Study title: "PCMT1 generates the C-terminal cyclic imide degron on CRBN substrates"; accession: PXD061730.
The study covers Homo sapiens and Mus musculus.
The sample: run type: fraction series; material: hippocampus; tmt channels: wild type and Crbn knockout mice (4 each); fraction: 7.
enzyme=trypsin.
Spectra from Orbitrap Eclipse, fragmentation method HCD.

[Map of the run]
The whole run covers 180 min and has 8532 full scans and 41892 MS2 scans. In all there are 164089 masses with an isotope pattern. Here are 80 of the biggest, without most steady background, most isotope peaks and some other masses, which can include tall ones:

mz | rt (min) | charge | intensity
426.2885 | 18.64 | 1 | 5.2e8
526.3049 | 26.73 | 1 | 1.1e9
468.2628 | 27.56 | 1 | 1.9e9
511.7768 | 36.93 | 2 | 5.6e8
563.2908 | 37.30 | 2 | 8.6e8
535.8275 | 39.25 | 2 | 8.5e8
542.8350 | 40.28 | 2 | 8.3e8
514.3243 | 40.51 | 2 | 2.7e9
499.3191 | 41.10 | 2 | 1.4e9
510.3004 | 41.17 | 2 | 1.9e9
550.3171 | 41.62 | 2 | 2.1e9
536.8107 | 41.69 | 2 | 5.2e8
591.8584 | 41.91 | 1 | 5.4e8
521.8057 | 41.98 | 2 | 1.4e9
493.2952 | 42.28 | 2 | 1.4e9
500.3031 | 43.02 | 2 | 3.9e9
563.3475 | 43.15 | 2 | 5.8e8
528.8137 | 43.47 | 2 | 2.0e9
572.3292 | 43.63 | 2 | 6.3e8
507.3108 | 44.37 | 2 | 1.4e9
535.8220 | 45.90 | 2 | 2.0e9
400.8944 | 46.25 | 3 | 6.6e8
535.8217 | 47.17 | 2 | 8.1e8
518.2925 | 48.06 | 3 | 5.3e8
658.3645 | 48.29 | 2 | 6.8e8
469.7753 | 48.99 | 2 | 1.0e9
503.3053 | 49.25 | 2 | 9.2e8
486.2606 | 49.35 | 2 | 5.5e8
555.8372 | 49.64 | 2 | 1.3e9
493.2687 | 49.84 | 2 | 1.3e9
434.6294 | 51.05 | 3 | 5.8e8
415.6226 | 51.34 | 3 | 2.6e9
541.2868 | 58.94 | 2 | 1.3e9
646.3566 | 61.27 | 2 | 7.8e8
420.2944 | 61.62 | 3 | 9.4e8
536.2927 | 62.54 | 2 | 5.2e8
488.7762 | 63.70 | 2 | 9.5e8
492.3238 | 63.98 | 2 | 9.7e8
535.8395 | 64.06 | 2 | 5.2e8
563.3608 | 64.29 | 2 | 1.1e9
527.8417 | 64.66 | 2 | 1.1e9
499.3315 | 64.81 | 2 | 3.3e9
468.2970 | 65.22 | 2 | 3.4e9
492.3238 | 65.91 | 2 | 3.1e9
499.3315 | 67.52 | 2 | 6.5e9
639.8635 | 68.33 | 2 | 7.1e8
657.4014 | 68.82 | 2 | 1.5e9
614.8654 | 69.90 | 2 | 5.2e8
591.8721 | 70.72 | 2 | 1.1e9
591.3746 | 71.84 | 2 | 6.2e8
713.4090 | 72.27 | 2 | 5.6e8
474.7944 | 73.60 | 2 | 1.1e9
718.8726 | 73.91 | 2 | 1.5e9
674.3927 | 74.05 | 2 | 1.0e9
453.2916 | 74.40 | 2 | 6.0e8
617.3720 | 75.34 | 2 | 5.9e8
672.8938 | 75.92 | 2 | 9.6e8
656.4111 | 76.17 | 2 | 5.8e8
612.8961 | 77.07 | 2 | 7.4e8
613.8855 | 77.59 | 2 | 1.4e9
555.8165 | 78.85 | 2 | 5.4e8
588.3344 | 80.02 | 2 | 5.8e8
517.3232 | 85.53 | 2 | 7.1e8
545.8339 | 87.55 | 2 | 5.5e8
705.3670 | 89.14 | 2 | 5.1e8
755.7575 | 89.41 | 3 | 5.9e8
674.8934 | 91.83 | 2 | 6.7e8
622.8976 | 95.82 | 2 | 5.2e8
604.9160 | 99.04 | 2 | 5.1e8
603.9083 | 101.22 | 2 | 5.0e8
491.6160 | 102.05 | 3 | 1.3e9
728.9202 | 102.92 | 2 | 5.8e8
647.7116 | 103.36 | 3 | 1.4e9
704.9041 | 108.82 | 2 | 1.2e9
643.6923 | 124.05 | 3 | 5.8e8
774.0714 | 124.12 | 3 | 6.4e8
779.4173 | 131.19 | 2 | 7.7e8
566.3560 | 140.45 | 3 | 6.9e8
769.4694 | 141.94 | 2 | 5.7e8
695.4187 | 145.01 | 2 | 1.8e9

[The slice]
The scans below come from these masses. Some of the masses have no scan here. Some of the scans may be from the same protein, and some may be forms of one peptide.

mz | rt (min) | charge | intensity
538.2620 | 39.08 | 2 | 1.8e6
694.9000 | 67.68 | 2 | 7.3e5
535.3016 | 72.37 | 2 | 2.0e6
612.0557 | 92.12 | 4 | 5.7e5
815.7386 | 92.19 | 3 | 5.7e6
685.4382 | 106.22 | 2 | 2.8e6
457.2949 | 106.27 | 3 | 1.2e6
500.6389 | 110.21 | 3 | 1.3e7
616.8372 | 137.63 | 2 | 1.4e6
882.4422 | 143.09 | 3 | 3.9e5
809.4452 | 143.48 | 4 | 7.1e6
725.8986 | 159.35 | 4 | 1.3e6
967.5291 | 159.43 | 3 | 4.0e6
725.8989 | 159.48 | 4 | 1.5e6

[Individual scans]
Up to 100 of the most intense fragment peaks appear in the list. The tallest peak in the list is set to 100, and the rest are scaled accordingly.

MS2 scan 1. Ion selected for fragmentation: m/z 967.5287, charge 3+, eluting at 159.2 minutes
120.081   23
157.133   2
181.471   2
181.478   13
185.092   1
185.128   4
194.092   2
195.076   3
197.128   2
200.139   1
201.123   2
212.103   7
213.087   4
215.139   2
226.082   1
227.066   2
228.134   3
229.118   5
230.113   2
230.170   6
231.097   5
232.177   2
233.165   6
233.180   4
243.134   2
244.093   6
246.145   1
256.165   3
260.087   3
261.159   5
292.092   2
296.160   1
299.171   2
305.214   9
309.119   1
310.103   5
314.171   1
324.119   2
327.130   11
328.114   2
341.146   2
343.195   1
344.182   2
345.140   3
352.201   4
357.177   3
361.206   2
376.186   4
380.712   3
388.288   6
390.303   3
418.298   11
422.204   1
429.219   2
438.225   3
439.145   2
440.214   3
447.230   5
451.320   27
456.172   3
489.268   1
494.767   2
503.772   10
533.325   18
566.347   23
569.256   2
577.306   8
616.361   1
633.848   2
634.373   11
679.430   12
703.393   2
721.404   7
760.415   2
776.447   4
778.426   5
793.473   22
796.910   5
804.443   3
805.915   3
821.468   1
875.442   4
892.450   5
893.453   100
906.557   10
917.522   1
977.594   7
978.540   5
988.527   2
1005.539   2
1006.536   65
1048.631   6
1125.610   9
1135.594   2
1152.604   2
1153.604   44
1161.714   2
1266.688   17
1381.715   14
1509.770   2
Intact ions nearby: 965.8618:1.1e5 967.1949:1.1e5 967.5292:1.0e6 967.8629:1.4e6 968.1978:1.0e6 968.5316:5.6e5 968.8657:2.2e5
Leading candidate: (+304.21)-LDTSGDLFLDQTELAAINLDK(+304.21), very strong
Protein: Testican-2 (Spock2, Q9ER58)
Assignments: 451.320 [y1 +K(+304.21)], 566.347 [y2 +D], 679.430 [y3 +L], 793.473 [y4 +N], 906.557 [y5 +I], 977.594 [y6 +A], 1048.631 [y7 +A], 1161.714 [y8 +L], 418.298 [b1 +(+304.21)-L], 533.325 [b2 +D], 634.373 [b3 +T], 721.404 [b4 +S], 778.426 [b5 +G], 893.453 [b6 +D], 1006.536 [b7 +L], 1153.604 [b8 +F], 1266.688 [b9 +L], 1381.715 [b10 +D], 1509.770 [b11 +Q], 776.447 [y4-NH3], 616.361 [b3-H2O], 703.393 [b4-H2O], 760.415 [b5-H2O], 875.442 [b6-H2O], 988.527 [b7-H2O], 1135.594 [b8-H2O], 390.303 [a1], 978.540 [a7], 1125.610 [a8], 157.133 [int. LA-CO], 185.128 [int. LA], 200.139 [int. IN-CO], 201.123 [int. DL-CO], 212.103 [int. QT-H2O], 213.087 [int. TE-H2O], 215.139 [int. EL-CO], 228.134 [int. IN], 229.118 [int. DL], 230.113 [int. QT], 231.097 [int. TE], 233.165 [int. LF-CO], 243.134 [int. EL], 244.093 [int. DQ], 256.165 [int. LAA], 260.087 [int. SGD], 261.159 [int. LF], 296.160 [int. ELA-H2O], 299.171 [int. AIN], 314.171 [int. ELA], 327.130 [int. DQT-H2O], 344.182 [int. TEL], 345.140 [int. DQT], 357.177 [int. LDQ], 376.186 [int. DLF], 489.268 [int. DLFL], 120.081 [imm(F)], 305.214 [tag ion]

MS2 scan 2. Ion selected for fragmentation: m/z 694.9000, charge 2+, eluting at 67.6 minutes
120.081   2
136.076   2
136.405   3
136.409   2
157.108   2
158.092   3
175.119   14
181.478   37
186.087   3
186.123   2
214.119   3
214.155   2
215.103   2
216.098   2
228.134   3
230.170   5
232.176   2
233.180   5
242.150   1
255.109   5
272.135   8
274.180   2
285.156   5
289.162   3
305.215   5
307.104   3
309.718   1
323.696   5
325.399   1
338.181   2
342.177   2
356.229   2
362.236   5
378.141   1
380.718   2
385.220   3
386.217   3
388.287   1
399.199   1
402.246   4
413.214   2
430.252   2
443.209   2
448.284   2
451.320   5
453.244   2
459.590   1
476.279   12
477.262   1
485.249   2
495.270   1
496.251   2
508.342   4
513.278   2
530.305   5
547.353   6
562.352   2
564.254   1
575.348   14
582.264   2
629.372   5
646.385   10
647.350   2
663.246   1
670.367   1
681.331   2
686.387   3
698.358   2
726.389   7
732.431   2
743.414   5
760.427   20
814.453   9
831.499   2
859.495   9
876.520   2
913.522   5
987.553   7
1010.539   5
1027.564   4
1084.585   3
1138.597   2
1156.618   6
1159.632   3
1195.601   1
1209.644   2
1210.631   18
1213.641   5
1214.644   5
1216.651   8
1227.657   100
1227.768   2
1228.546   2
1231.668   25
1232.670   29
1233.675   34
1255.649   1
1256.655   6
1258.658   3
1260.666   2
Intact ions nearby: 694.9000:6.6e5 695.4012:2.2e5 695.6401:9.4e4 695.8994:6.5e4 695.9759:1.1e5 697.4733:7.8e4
Leading candidate: (+304.21)-GNVANVQINR, very strong
Protein: Neutral ceramidase (Asah2, Q9JHE3)
Assignments: 175.119 [y1 +R], 289.162 [y2 +N], 402.246 [y3 +I], 530.305 [y4 +Q], 629.372 [y5 +V], 743.414 [y6 +N], 814.453 [y7 +A], 913.522 [y8 +V], 1027.564 [y9 +N], 362.236 [b1 +(+304.21)-G], 476.279 [b2 +N], 575.348 [b3 +V], 646.385 [b4 +A], 760.427 [b5 +N], 859.495 [b6 +V], 987.553 [b7 +Q], 157.108 [y1-H2O], 158.092 [y1-NH3], 272.135 [y2-NH3], 385.220 [y3-NH3], 513.278 [y4-NH3], 726.389 [y6-NH3], 1010.539 [y9-NH3], 448.284 [a2], 547.353 [a3], 732.431 [a5], 831.499 [a6], 686.387 [precursor-NH3²⁺], 285.156 [int. NVA], 342.177 [int. NVQ], 399.199 [int. NVAN], 413.214 [int. ANVQ], 305.215 [tag ion]

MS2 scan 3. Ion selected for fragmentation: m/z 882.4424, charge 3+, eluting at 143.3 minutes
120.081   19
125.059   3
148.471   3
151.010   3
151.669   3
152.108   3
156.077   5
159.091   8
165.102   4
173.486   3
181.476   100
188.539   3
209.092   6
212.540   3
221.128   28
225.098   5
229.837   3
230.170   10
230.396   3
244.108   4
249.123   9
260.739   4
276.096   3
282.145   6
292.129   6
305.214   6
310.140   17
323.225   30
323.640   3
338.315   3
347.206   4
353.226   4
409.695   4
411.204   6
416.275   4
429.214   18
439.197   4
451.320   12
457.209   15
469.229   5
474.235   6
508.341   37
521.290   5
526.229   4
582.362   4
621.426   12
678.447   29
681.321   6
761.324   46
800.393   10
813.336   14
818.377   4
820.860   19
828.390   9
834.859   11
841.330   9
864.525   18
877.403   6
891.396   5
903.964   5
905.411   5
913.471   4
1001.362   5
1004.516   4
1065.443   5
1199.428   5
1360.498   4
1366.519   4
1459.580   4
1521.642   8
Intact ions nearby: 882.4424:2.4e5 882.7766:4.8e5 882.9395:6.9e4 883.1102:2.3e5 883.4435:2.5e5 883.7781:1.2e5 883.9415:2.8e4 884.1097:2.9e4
Leading candidate: (+304.21)-Q(-17.03)PTFC(+57.02)SHC(+57.02)TDFIWGIGK(+304.21), very weak
Protein: Protein kinase C gamma type (Prkcg, P63318), if the peptide is right
Assignments: 451.320 [y1 +K(+304.21)], 508.341 [y2 +G], 621.426 [y3 +I], 678.447 [y4 +G], 864.525 [y5 +W], 1521.642 [b10], 761.324 [b10²⁺], 834.859 [b11²⁺ +F], 891.396 [b12²⁺ +I], 120.081 [imm(F)], 159.091 [imm(W)], 305.214 [tag ion]

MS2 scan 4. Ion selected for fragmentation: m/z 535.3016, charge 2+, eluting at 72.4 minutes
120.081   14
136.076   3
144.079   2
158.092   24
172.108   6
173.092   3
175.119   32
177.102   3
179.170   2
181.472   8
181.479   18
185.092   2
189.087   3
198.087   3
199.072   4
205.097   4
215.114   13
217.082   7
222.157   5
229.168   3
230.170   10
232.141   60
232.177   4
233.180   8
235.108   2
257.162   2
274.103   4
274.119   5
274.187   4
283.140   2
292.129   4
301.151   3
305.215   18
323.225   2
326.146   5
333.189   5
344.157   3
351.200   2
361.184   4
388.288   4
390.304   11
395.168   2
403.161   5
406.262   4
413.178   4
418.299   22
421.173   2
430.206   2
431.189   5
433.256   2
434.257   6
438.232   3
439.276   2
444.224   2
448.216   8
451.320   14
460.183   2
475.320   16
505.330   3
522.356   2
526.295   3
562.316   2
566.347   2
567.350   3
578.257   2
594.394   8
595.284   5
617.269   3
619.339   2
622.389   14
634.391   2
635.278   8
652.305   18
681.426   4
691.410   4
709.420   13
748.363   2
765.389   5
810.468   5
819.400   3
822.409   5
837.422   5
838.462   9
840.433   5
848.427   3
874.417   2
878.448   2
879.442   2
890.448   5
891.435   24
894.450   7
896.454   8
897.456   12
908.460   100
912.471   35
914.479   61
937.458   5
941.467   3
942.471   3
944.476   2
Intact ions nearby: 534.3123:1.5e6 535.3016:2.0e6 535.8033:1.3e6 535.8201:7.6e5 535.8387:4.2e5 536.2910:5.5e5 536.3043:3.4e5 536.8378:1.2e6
Leading candidate: (+304.21)-IGFSEGR, very strong
Protein: F-box/SPRY domain-containing protein 1 (Fbxo45, Q8K3B1)
Assignments: 175.119 [y1 +R], 232.141 [y2 +G], 361.184 [y3 +E], 448.216 [y4 +S], 595.284 [y5 +F], 652.305 [y6 +G], 418.299 [b1 +(+304.21)-I], 475.320 [b2 +G], 622.389 [b3 +F], 709.420 [b4 +S], 838.462 [b5 +E], 158.092 [y1-NH3], 215.114 [y2-NH3], 344.157 [y3-NH3], 430.206 [y4-H2O], 431.189 [y4-NH3], 578.257 [y5-NH3], 635.278 [y6-NH3], 691.410 [b4-H2O], 390.304 [a1], 594.394 [a3], 681.426 [a4], 810.468 [a5], 526.295 [precursor-H2O²⁺], 274.103 [int. SEG], 274.119 [int. GFS-H2O], 292.129 [int. GFS], 421.173 [int. GFSE], 120.081 [imm(F)], 305.215 [tag ion]

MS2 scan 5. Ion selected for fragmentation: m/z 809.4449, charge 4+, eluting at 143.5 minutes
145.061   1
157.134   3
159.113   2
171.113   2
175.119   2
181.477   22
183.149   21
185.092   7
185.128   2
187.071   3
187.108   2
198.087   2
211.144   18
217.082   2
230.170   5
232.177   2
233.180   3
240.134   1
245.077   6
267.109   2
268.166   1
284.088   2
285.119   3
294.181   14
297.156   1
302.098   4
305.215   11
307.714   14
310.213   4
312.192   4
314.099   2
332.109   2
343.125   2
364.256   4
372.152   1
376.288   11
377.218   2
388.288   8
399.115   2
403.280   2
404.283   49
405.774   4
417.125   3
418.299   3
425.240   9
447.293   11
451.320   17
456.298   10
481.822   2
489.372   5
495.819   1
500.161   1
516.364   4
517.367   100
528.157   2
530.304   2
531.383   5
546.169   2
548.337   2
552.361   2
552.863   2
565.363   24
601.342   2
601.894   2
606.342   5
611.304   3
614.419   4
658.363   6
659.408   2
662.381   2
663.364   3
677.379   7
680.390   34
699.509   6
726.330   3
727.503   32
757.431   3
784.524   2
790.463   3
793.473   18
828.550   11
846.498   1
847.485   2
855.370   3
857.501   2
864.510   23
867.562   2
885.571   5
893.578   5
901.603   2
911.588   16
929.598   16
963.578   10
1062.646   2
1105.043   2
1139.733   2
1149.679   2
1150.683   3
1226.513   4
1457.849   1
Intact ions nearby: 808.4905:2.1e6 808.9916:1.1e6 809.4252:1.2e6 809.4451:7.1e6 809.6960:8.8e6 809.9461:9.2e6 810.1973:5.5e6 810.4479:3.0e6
Leading candidate: (+304.21)-VLPLTTPLVDGEDESSGASVVAIDNK(+304.21), very strong
Protein: TSC22 domain family protein 1 (Tsc22d1, P62500)
Assignments: 451.320 [y1 +K(+304.21)], 565.363 [y2 +N], 680.390 [y3 +D], 793.473 [y4 +I], 864.510 [y5 +A], 963.578 [y6 +V], 1062.646 [y7 +V], 1149.679 [y8 +S], 404.283 [b1 +(+304.21)-V], 517.367 [b2 +L], 614.419 [b3 +P], 727.503 [b4 +L], 828.550 [b5 +T], 929.598 [b6 +T], 1139.733 [b8 +PL], 548.337 [y2-NH3], 662.381 [y3-H2O], 663.364 [y3-NH3], 846.498 [y5-H2O], 847.485 [y5-NH3], 911.588 [b6-H2O], 376.288 [a1], 489.372 [a2], 699.509 [a4], 901.603 [a6], 145.061 [int. SG], 157.134 [int. AI-CO], 159.113 [int. SV-CO], 171.113 [int. VA], 183.149 [int. LP-CO], 185.128 [int. AI], 187.071 [int. GE], 187.108 [int. SV], 211.144 [int. LP], 217.082 [int. ES], 245.077 [int. ED], 284.088 [int. DGE-H2O], 294.181 [int. PLT-H2O], 302.098 [int. DGE], 310.213 [int. PLV], 312.192 [int. PLT], 314.099 [int. DES-H2O], 332.109 [int. DES], 417.125 [int. DGED], 425.240 [int. PLVD], 611.304 [int. PLVDGE], 305.215 [tag ion], 1150.683 [y8 isotope]

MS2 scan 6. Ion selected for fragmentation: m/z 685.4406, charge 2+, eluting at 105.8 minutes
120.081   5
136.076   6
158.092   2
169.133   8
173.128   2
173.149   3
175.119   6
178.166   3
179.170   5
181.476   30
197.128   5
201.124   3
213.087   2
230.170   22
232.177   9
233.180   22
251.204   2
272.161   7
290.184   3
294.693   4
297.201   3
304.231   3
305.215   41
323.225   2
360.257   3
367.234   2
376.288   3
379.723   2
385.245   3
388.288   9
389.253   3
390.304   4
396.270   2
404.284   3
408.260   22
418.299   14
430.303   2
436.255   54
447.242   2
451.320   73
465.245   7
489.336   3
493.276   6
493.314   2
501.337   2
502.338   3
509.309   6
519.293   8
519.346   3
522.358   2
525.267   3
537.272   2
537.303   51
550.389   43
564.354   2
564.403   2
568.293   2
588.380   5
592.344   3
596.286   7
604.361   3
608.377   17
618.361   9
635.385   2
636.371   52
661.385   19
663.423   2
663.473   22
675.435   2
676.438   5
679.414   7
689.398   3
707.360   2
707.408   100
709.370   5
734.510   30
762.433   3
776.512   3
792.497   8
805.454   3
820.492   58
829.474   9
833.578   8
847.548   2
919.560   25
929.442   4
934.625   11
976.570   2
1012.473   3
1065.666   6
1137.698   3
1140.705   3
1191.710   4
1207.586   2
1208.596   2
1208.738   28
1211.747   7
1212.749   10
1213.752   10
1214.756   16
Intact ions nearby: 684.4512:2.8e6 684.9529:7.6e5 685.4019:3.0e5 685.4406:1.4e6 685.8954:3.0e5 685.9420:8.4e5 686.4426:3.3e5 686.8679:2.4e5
Leading candidate: (+304.21)-MTVAIVK(+304.21), very strong
Protein: Dual specificity mitogen-activated protein kinase kinase 7 (Map2k7, Q8CE90)
Assignments: 451.320 [y1 +K(+304.21)], 550.389 [y2 +V], 663.473 [y3 +I], 734.510 [y4 +A], 833.578 [y5 +V], 934.625 [y6 +T], 436.255 [b1 +(+304.21)-M], 537.303 [b2 +T], 636.371 [b3 +V], 707.408 [b4 +A], 820.492 [b5 +I], 919.560 [b6 +V], 519.293 [b2-H2O], 618.361 [b3-H2O], 689.398 [b4-H2O], 408.260 [a1], 509.309 [a2], 608.377 [a3], 679.414 [a4], 792.497 [a5], 676.438 [precursor-H2O²⁺], 173.128 [int. TV-CO], 201.124 [int. TV], 272.161 [int. TVA], 385.245 [int. TVAI], 305.215 [tag ion]

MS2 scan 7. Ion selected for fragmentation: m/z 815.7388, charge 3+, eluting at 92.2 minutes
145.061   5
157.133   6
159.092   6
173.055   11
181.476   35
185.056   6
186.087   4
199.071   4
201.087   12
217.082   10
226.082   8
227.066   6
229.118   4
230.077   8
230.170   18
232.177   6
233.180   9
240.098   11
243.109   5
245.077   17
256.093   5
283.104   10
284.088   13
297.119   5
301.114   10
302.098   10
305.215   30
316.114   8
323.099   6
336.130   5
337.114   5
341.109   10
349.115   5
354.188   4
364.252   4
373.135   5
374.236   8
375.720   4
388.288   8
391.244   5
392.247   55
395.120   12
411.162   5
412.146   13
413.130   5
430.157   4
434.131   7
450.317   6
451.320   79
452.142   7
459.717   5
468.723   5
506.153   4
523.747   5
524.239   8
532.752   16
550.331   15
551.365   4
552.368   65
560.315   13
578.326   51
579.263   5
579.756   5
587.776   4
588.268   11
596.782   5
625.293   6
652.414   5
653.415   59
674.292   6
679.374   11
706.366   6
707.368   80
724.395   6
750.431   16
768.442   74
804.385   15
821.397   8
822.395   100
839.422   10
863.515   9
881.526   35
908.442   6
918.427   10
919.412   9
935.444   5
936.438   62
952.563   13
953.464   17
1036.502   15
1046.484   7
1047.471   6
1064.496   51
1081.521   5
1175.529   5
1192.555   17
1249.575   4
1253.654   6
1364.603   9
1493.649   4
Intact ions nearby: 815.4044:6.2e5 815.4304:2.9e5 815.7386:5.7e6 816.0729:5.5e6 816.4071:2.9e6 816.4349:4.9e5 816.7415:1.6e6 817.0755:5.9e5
Leading candidate: (+304.21)-SWEDNQQGDEALDTTK(+304.21), very strong
Protein: Testican-2 (Spock2, Q9ER58)
Assignments: 451.320 [y1 +K(+304.21)], 552.368 [y2 +T], 653.415 [y3 +T], 768.442 [y4 +D], 881.526 [y5 +L], 952.563 [y6 +A], 1253.654 [y9 +GDE], 392.247 [b1 +(+304.21)-S], 578.326 [b2 +W], 707.368 [b3 +E], 822.395 [b4 +D], 936.438 [b5 +N], 1064.496 [b6 +Q], 1192.555 [b7 +Q], 1249.575 [b8 +G], 1364.603 [b9 +D], 1493.649 [b10 +E], 750.431 [y4-H2O], 375.720 [y4-H2O²⁺], 863.515 [y5-H2O], 560.315 [b2-H2O], 804.385 [b4-H2O], 918.427 [b5-H2O], 919.412 [b5-NH3], 1046.484 [b6-H2O], 1047.471 [b6-NH3], 1175.529 [b7-NH3], 364.252 [a1], 550.331 [a2], 679.374 [a3], 908.442 [a5], 1036.502 [a6], 145.061 [int. GD-CO], 173.055 [int. GD], 186.087 [int. QG], 199.071 [int. DT-H2O], 201.087 [int. EA], 217.082 [int. DT], 227.066 [int. ED-H2O], 229.118 [int. LD], 230.077 [int. DN], 243.109 [int. NQ], 245.077 [int. ED], 284.088 [int. GDE-H2O], 301.114 [int. QGD], 302.098 [int. GDE], 316.114 [int. DEA], 373.135 [int. GDEA], 430.157 [int. QGDE], 159.092 [imm(W)], 305.215 [tag ion]

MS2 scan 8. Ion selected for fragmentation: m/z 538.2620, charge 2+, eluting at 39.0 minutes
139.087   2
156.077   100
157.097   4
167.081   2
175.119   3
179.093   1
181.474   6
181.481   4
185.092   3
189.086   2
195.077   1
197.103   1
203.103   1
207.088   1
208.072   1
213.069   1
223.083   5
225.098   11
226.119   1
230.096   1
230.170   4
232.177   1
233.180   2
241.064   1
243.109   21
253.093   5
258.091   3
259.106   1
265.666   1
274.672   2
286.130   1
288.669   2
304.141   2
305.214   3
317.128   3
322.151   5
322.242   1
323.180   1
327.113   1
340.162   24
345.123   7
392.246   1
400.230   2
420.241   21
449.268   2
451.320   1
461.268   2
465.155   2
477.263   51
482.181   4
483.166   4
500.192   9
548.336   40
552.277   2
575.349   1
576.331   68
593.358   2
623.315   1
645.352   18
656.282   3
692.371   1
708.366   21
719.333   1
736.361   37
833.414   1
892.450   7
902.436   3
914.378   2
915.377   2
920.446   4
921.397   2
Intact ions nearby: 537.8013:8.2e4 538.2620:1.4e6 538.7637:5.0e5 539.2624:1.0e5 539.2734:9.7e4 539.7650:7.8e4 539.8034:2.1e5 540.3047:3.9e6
Leading candidate: (+304.21)-DGVC(+57.02)PSH, very strong
Protein: Zinc-regulated GTPase metalloprotein activator 1 (Zng1, Q8VEH6)
Assignments: 156.077 [y1 +H], 243.109 [y2 +S], 340.162 [y3 +P], 500.192 [y4 +C(+57.02)], 656.282 [y6 +GV], 420.241 [b1 +(+304.21)-D], 477.263 [b2 +G], 576.331 [b3 +V], 736.361 [b4 +C(+57.02)], 833.414 [b5 +P], 920.446 [b6 +S], 225.098 [y2-H2O], 322.151 [y3-H2O], 482.181 [y4-H2O], 902.436 [b6-H2O], 392.246 [a1], 449.268 [a2], 548.336 [a3], 708.366 [a4], 892.450 [a6], 157.097 [int. GV], 167.081 [int. PS-H2O], 185.092 [int. PS], 230.096 [int. C(+57.02)P-CO], 258.091 [int. C(+57.02)P], 317.128 [int. GVC(+57.02)], 327.113 [int. C(+57.02)PS-H2O], 345.123 [int. C(+57.02)PS], 305.214 [tag ion]

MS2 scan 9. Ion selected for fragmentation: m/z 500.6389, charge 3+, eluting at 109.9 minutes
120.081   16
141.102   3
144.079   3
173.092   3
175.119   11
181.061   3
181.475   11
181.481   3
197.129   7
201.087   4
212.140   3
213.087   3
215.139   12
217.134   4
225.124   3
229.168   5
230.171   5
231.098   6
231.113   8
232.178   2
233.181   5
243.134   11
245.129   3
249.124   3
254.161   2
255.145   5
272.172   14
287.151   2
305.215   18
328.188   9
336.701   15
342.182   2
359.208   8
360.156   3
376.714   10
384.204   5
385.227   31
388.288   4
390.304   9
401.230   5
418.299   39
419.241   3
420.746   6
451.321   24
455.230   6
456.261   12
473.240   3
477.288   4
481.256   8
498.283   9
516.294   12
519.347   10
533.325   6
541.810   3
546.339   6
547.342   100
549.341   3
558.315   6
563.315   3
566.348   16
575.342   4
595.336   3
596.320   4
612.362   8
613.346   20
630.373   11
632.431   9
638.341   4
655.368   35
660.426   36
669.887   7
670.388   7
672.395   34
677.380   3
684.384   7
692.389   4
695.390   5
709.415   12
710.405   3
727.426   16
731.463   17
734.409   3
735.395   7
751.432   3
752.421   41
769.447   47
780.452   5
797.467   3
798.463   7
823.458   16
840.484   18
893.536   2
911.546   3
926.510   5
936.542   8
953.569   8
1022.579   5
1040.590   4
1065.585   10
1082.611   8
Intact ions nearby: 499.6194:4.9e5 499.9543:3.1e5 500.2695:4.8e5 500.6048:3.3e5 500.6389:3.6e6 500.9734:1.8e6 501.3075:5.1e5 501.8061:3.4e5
Leading candidate: (+304.21)-LEIAPPFRPR, very strong
Protein: Protein kinase C gamma type (Prkcg, P63318)
Assignments: 175.119 [y1 +R], 272.172 [y2 +P], 575.342 [y4 +FR], 672.395 [y5 +P], 336.701 [y5²⁺], 769.447 [y6 +P], 385.227 [y6²⁺], 840.484 [y7 +A], 420.746 [y7²⁺], 953.569 [y8 +I], 477.288 [y8²⁺], 1082.611 [y9 +E], 541.810 [y9²⁺], 418.299 [b1 +(+304.21)-L], 547.342 [b2 +E], 660.426 [b3 +I], 731.463 [b4 +A], 254.161 [y2-H2O], 255.145 [y2-NH3], 558.315 [y4-NH3], 655.368 [y5-NH3], 328.188 [y5-NH3²⁺], 752.421 [y6-NH3], 376.714 [y6-NH3²⁺], 823.458 [y7-NH3], 936.542 [y8-NH3], 1065.585 [y9-NH3], 390.304 [a1], 519.347 [a2], 632.431 [a3], 215.139 [int. EI-CO], 217.134 [int. PF-CO], 225.124 [int. EI-H2O], 243.134 [int. EI], 245.129 [int. PF], 342.182 [int. PPF], 401.230 [int. PFR], 498.283 [int. PPFR], 595.336 [int. PPFRP], 120.081 [imm(F)], 305.215 [tag ion]

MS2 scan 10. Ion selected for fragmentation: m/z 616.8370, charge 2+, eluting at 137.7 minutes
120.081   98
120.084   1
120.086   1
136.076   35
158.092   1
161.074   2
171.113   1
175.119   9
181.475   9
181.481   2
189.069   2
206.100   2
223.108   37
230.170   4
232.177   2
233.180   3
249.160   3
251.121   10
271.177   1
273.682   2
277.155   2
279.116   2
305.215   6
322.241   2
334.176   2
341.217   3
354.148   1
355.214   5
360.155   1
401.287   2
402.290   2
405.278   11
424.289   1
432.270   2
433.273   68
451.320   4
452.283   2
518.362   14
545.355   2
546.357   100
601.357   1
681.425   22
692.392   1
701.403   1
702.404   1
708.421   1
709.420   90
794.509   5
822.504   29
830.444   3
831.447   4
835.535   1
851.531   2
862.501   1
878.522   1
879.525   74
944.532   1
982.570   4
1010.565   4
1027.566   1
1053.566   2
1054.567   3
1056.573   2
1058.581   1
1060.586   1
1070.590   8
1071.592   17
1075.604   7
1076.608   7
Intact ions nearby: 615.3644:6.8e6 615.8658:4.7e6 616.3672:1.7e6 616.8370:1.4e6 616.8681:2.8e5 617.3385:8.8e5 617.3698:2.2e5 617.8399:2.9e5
Leading candidate: (+304.21)-QLYLGMFG, strong
Protein: Tetratricopeptide repeat protein 9C (Ttc9c, Q810A3)
Assignments: 223.108 [y2 +FG], 354.148 [y3 +M], 433.273 [b1 +(+304.21)-Q], 546.357 [b2 +L], 709.420 [b3 +Y], 822.504 [b4 +L], 879.525 [b5 +G], 1010.565 [b6 +M], 692.392 [b3-NH3], 862.501 [b5-NH3], 405.278 [a1], 518.362 [a2], 681.425 [a3], 794.509 [a4], 851.531 [a5], 982.570 [a6], 161.074 [int. GM-CO], 171.113 [int. LG], 189.069 [int. GM], 249.160 [int. LY-CO], 251.121 [int. MF-CO], 277.155 [int. LY], 279.116 [int. MF], 334.176 [int. YLG], 120.081 [imm(F)], 136.076 [imm(Y)], 305.215 [tag ion]

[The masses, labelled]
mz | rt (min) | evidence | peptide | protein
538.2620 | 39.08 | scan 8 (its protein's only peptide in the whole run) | (+304.21)-DGVC(+57.02)PSH | Zng1 (rests on one peptide)
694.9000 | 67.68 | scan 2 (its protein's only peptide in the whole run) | (+304.21)-GNVANVQINR | Asah2 (rests on one peptide)
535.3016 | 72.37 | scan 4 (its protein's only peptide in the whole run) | (+304.21)-IGFSEGR | Fbxo45 (rests on one peptide)
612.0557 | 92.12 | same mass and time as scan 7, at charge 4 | (+304.21)-SWEDNQQGDEALDTTK(+304.21) | Spock2
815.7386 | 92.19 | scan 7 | (+304.21)-SWEDNQQGDEALDTTK(+304.21) | Spock2
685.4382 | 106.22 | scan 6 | (+304.21)-MTVAIVK(+304.21) | Map2k7
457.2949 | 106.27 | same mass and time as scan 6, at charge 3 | (+304.21)-MTVAIVK(+304.21) | Map2k7
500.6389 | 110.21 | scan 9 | (+304.21)-LEIAPPFRPR | Prkcg
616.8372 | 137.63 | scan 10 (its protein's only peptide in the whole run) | (+304.21)-QLYLGMFG | Ttc9c (rests on one peptide)
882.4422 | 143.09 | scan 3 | (+304.21)-Q(-17.03)PTFC(+57.02)SHC(+57.02)TDFIWGIGK(+304.21) (only a guess) | Prkcg, if the peptide is right
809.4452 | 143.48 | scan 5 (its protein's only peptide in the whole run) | (+304.21)-VLPLTTPLVDGEDESSGASVVAIDNK(+304.21) | Tsc22d1 (rests on one peptide)
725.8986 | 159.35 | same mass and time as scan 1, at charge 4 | (+304.21)-LDTSGDLFLDQTELAAINLDK(+304.21) | Spock2
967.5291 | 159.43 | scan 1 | (+304.21)-LDTSGDLFLDQTELAAINLDK(+304.21) | Spock2
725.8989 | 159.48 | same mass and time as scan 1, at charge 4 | (+304.21)-LDTSGDLFLDQTELAAINLDK(+304.21) | Spock2

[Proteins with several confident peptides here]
- Scans 1 and 7: 2 peptides of Testican-2 (Spock2, Q9ER58). These scans cover residues 72-87 and 256-276 of its 423 residues.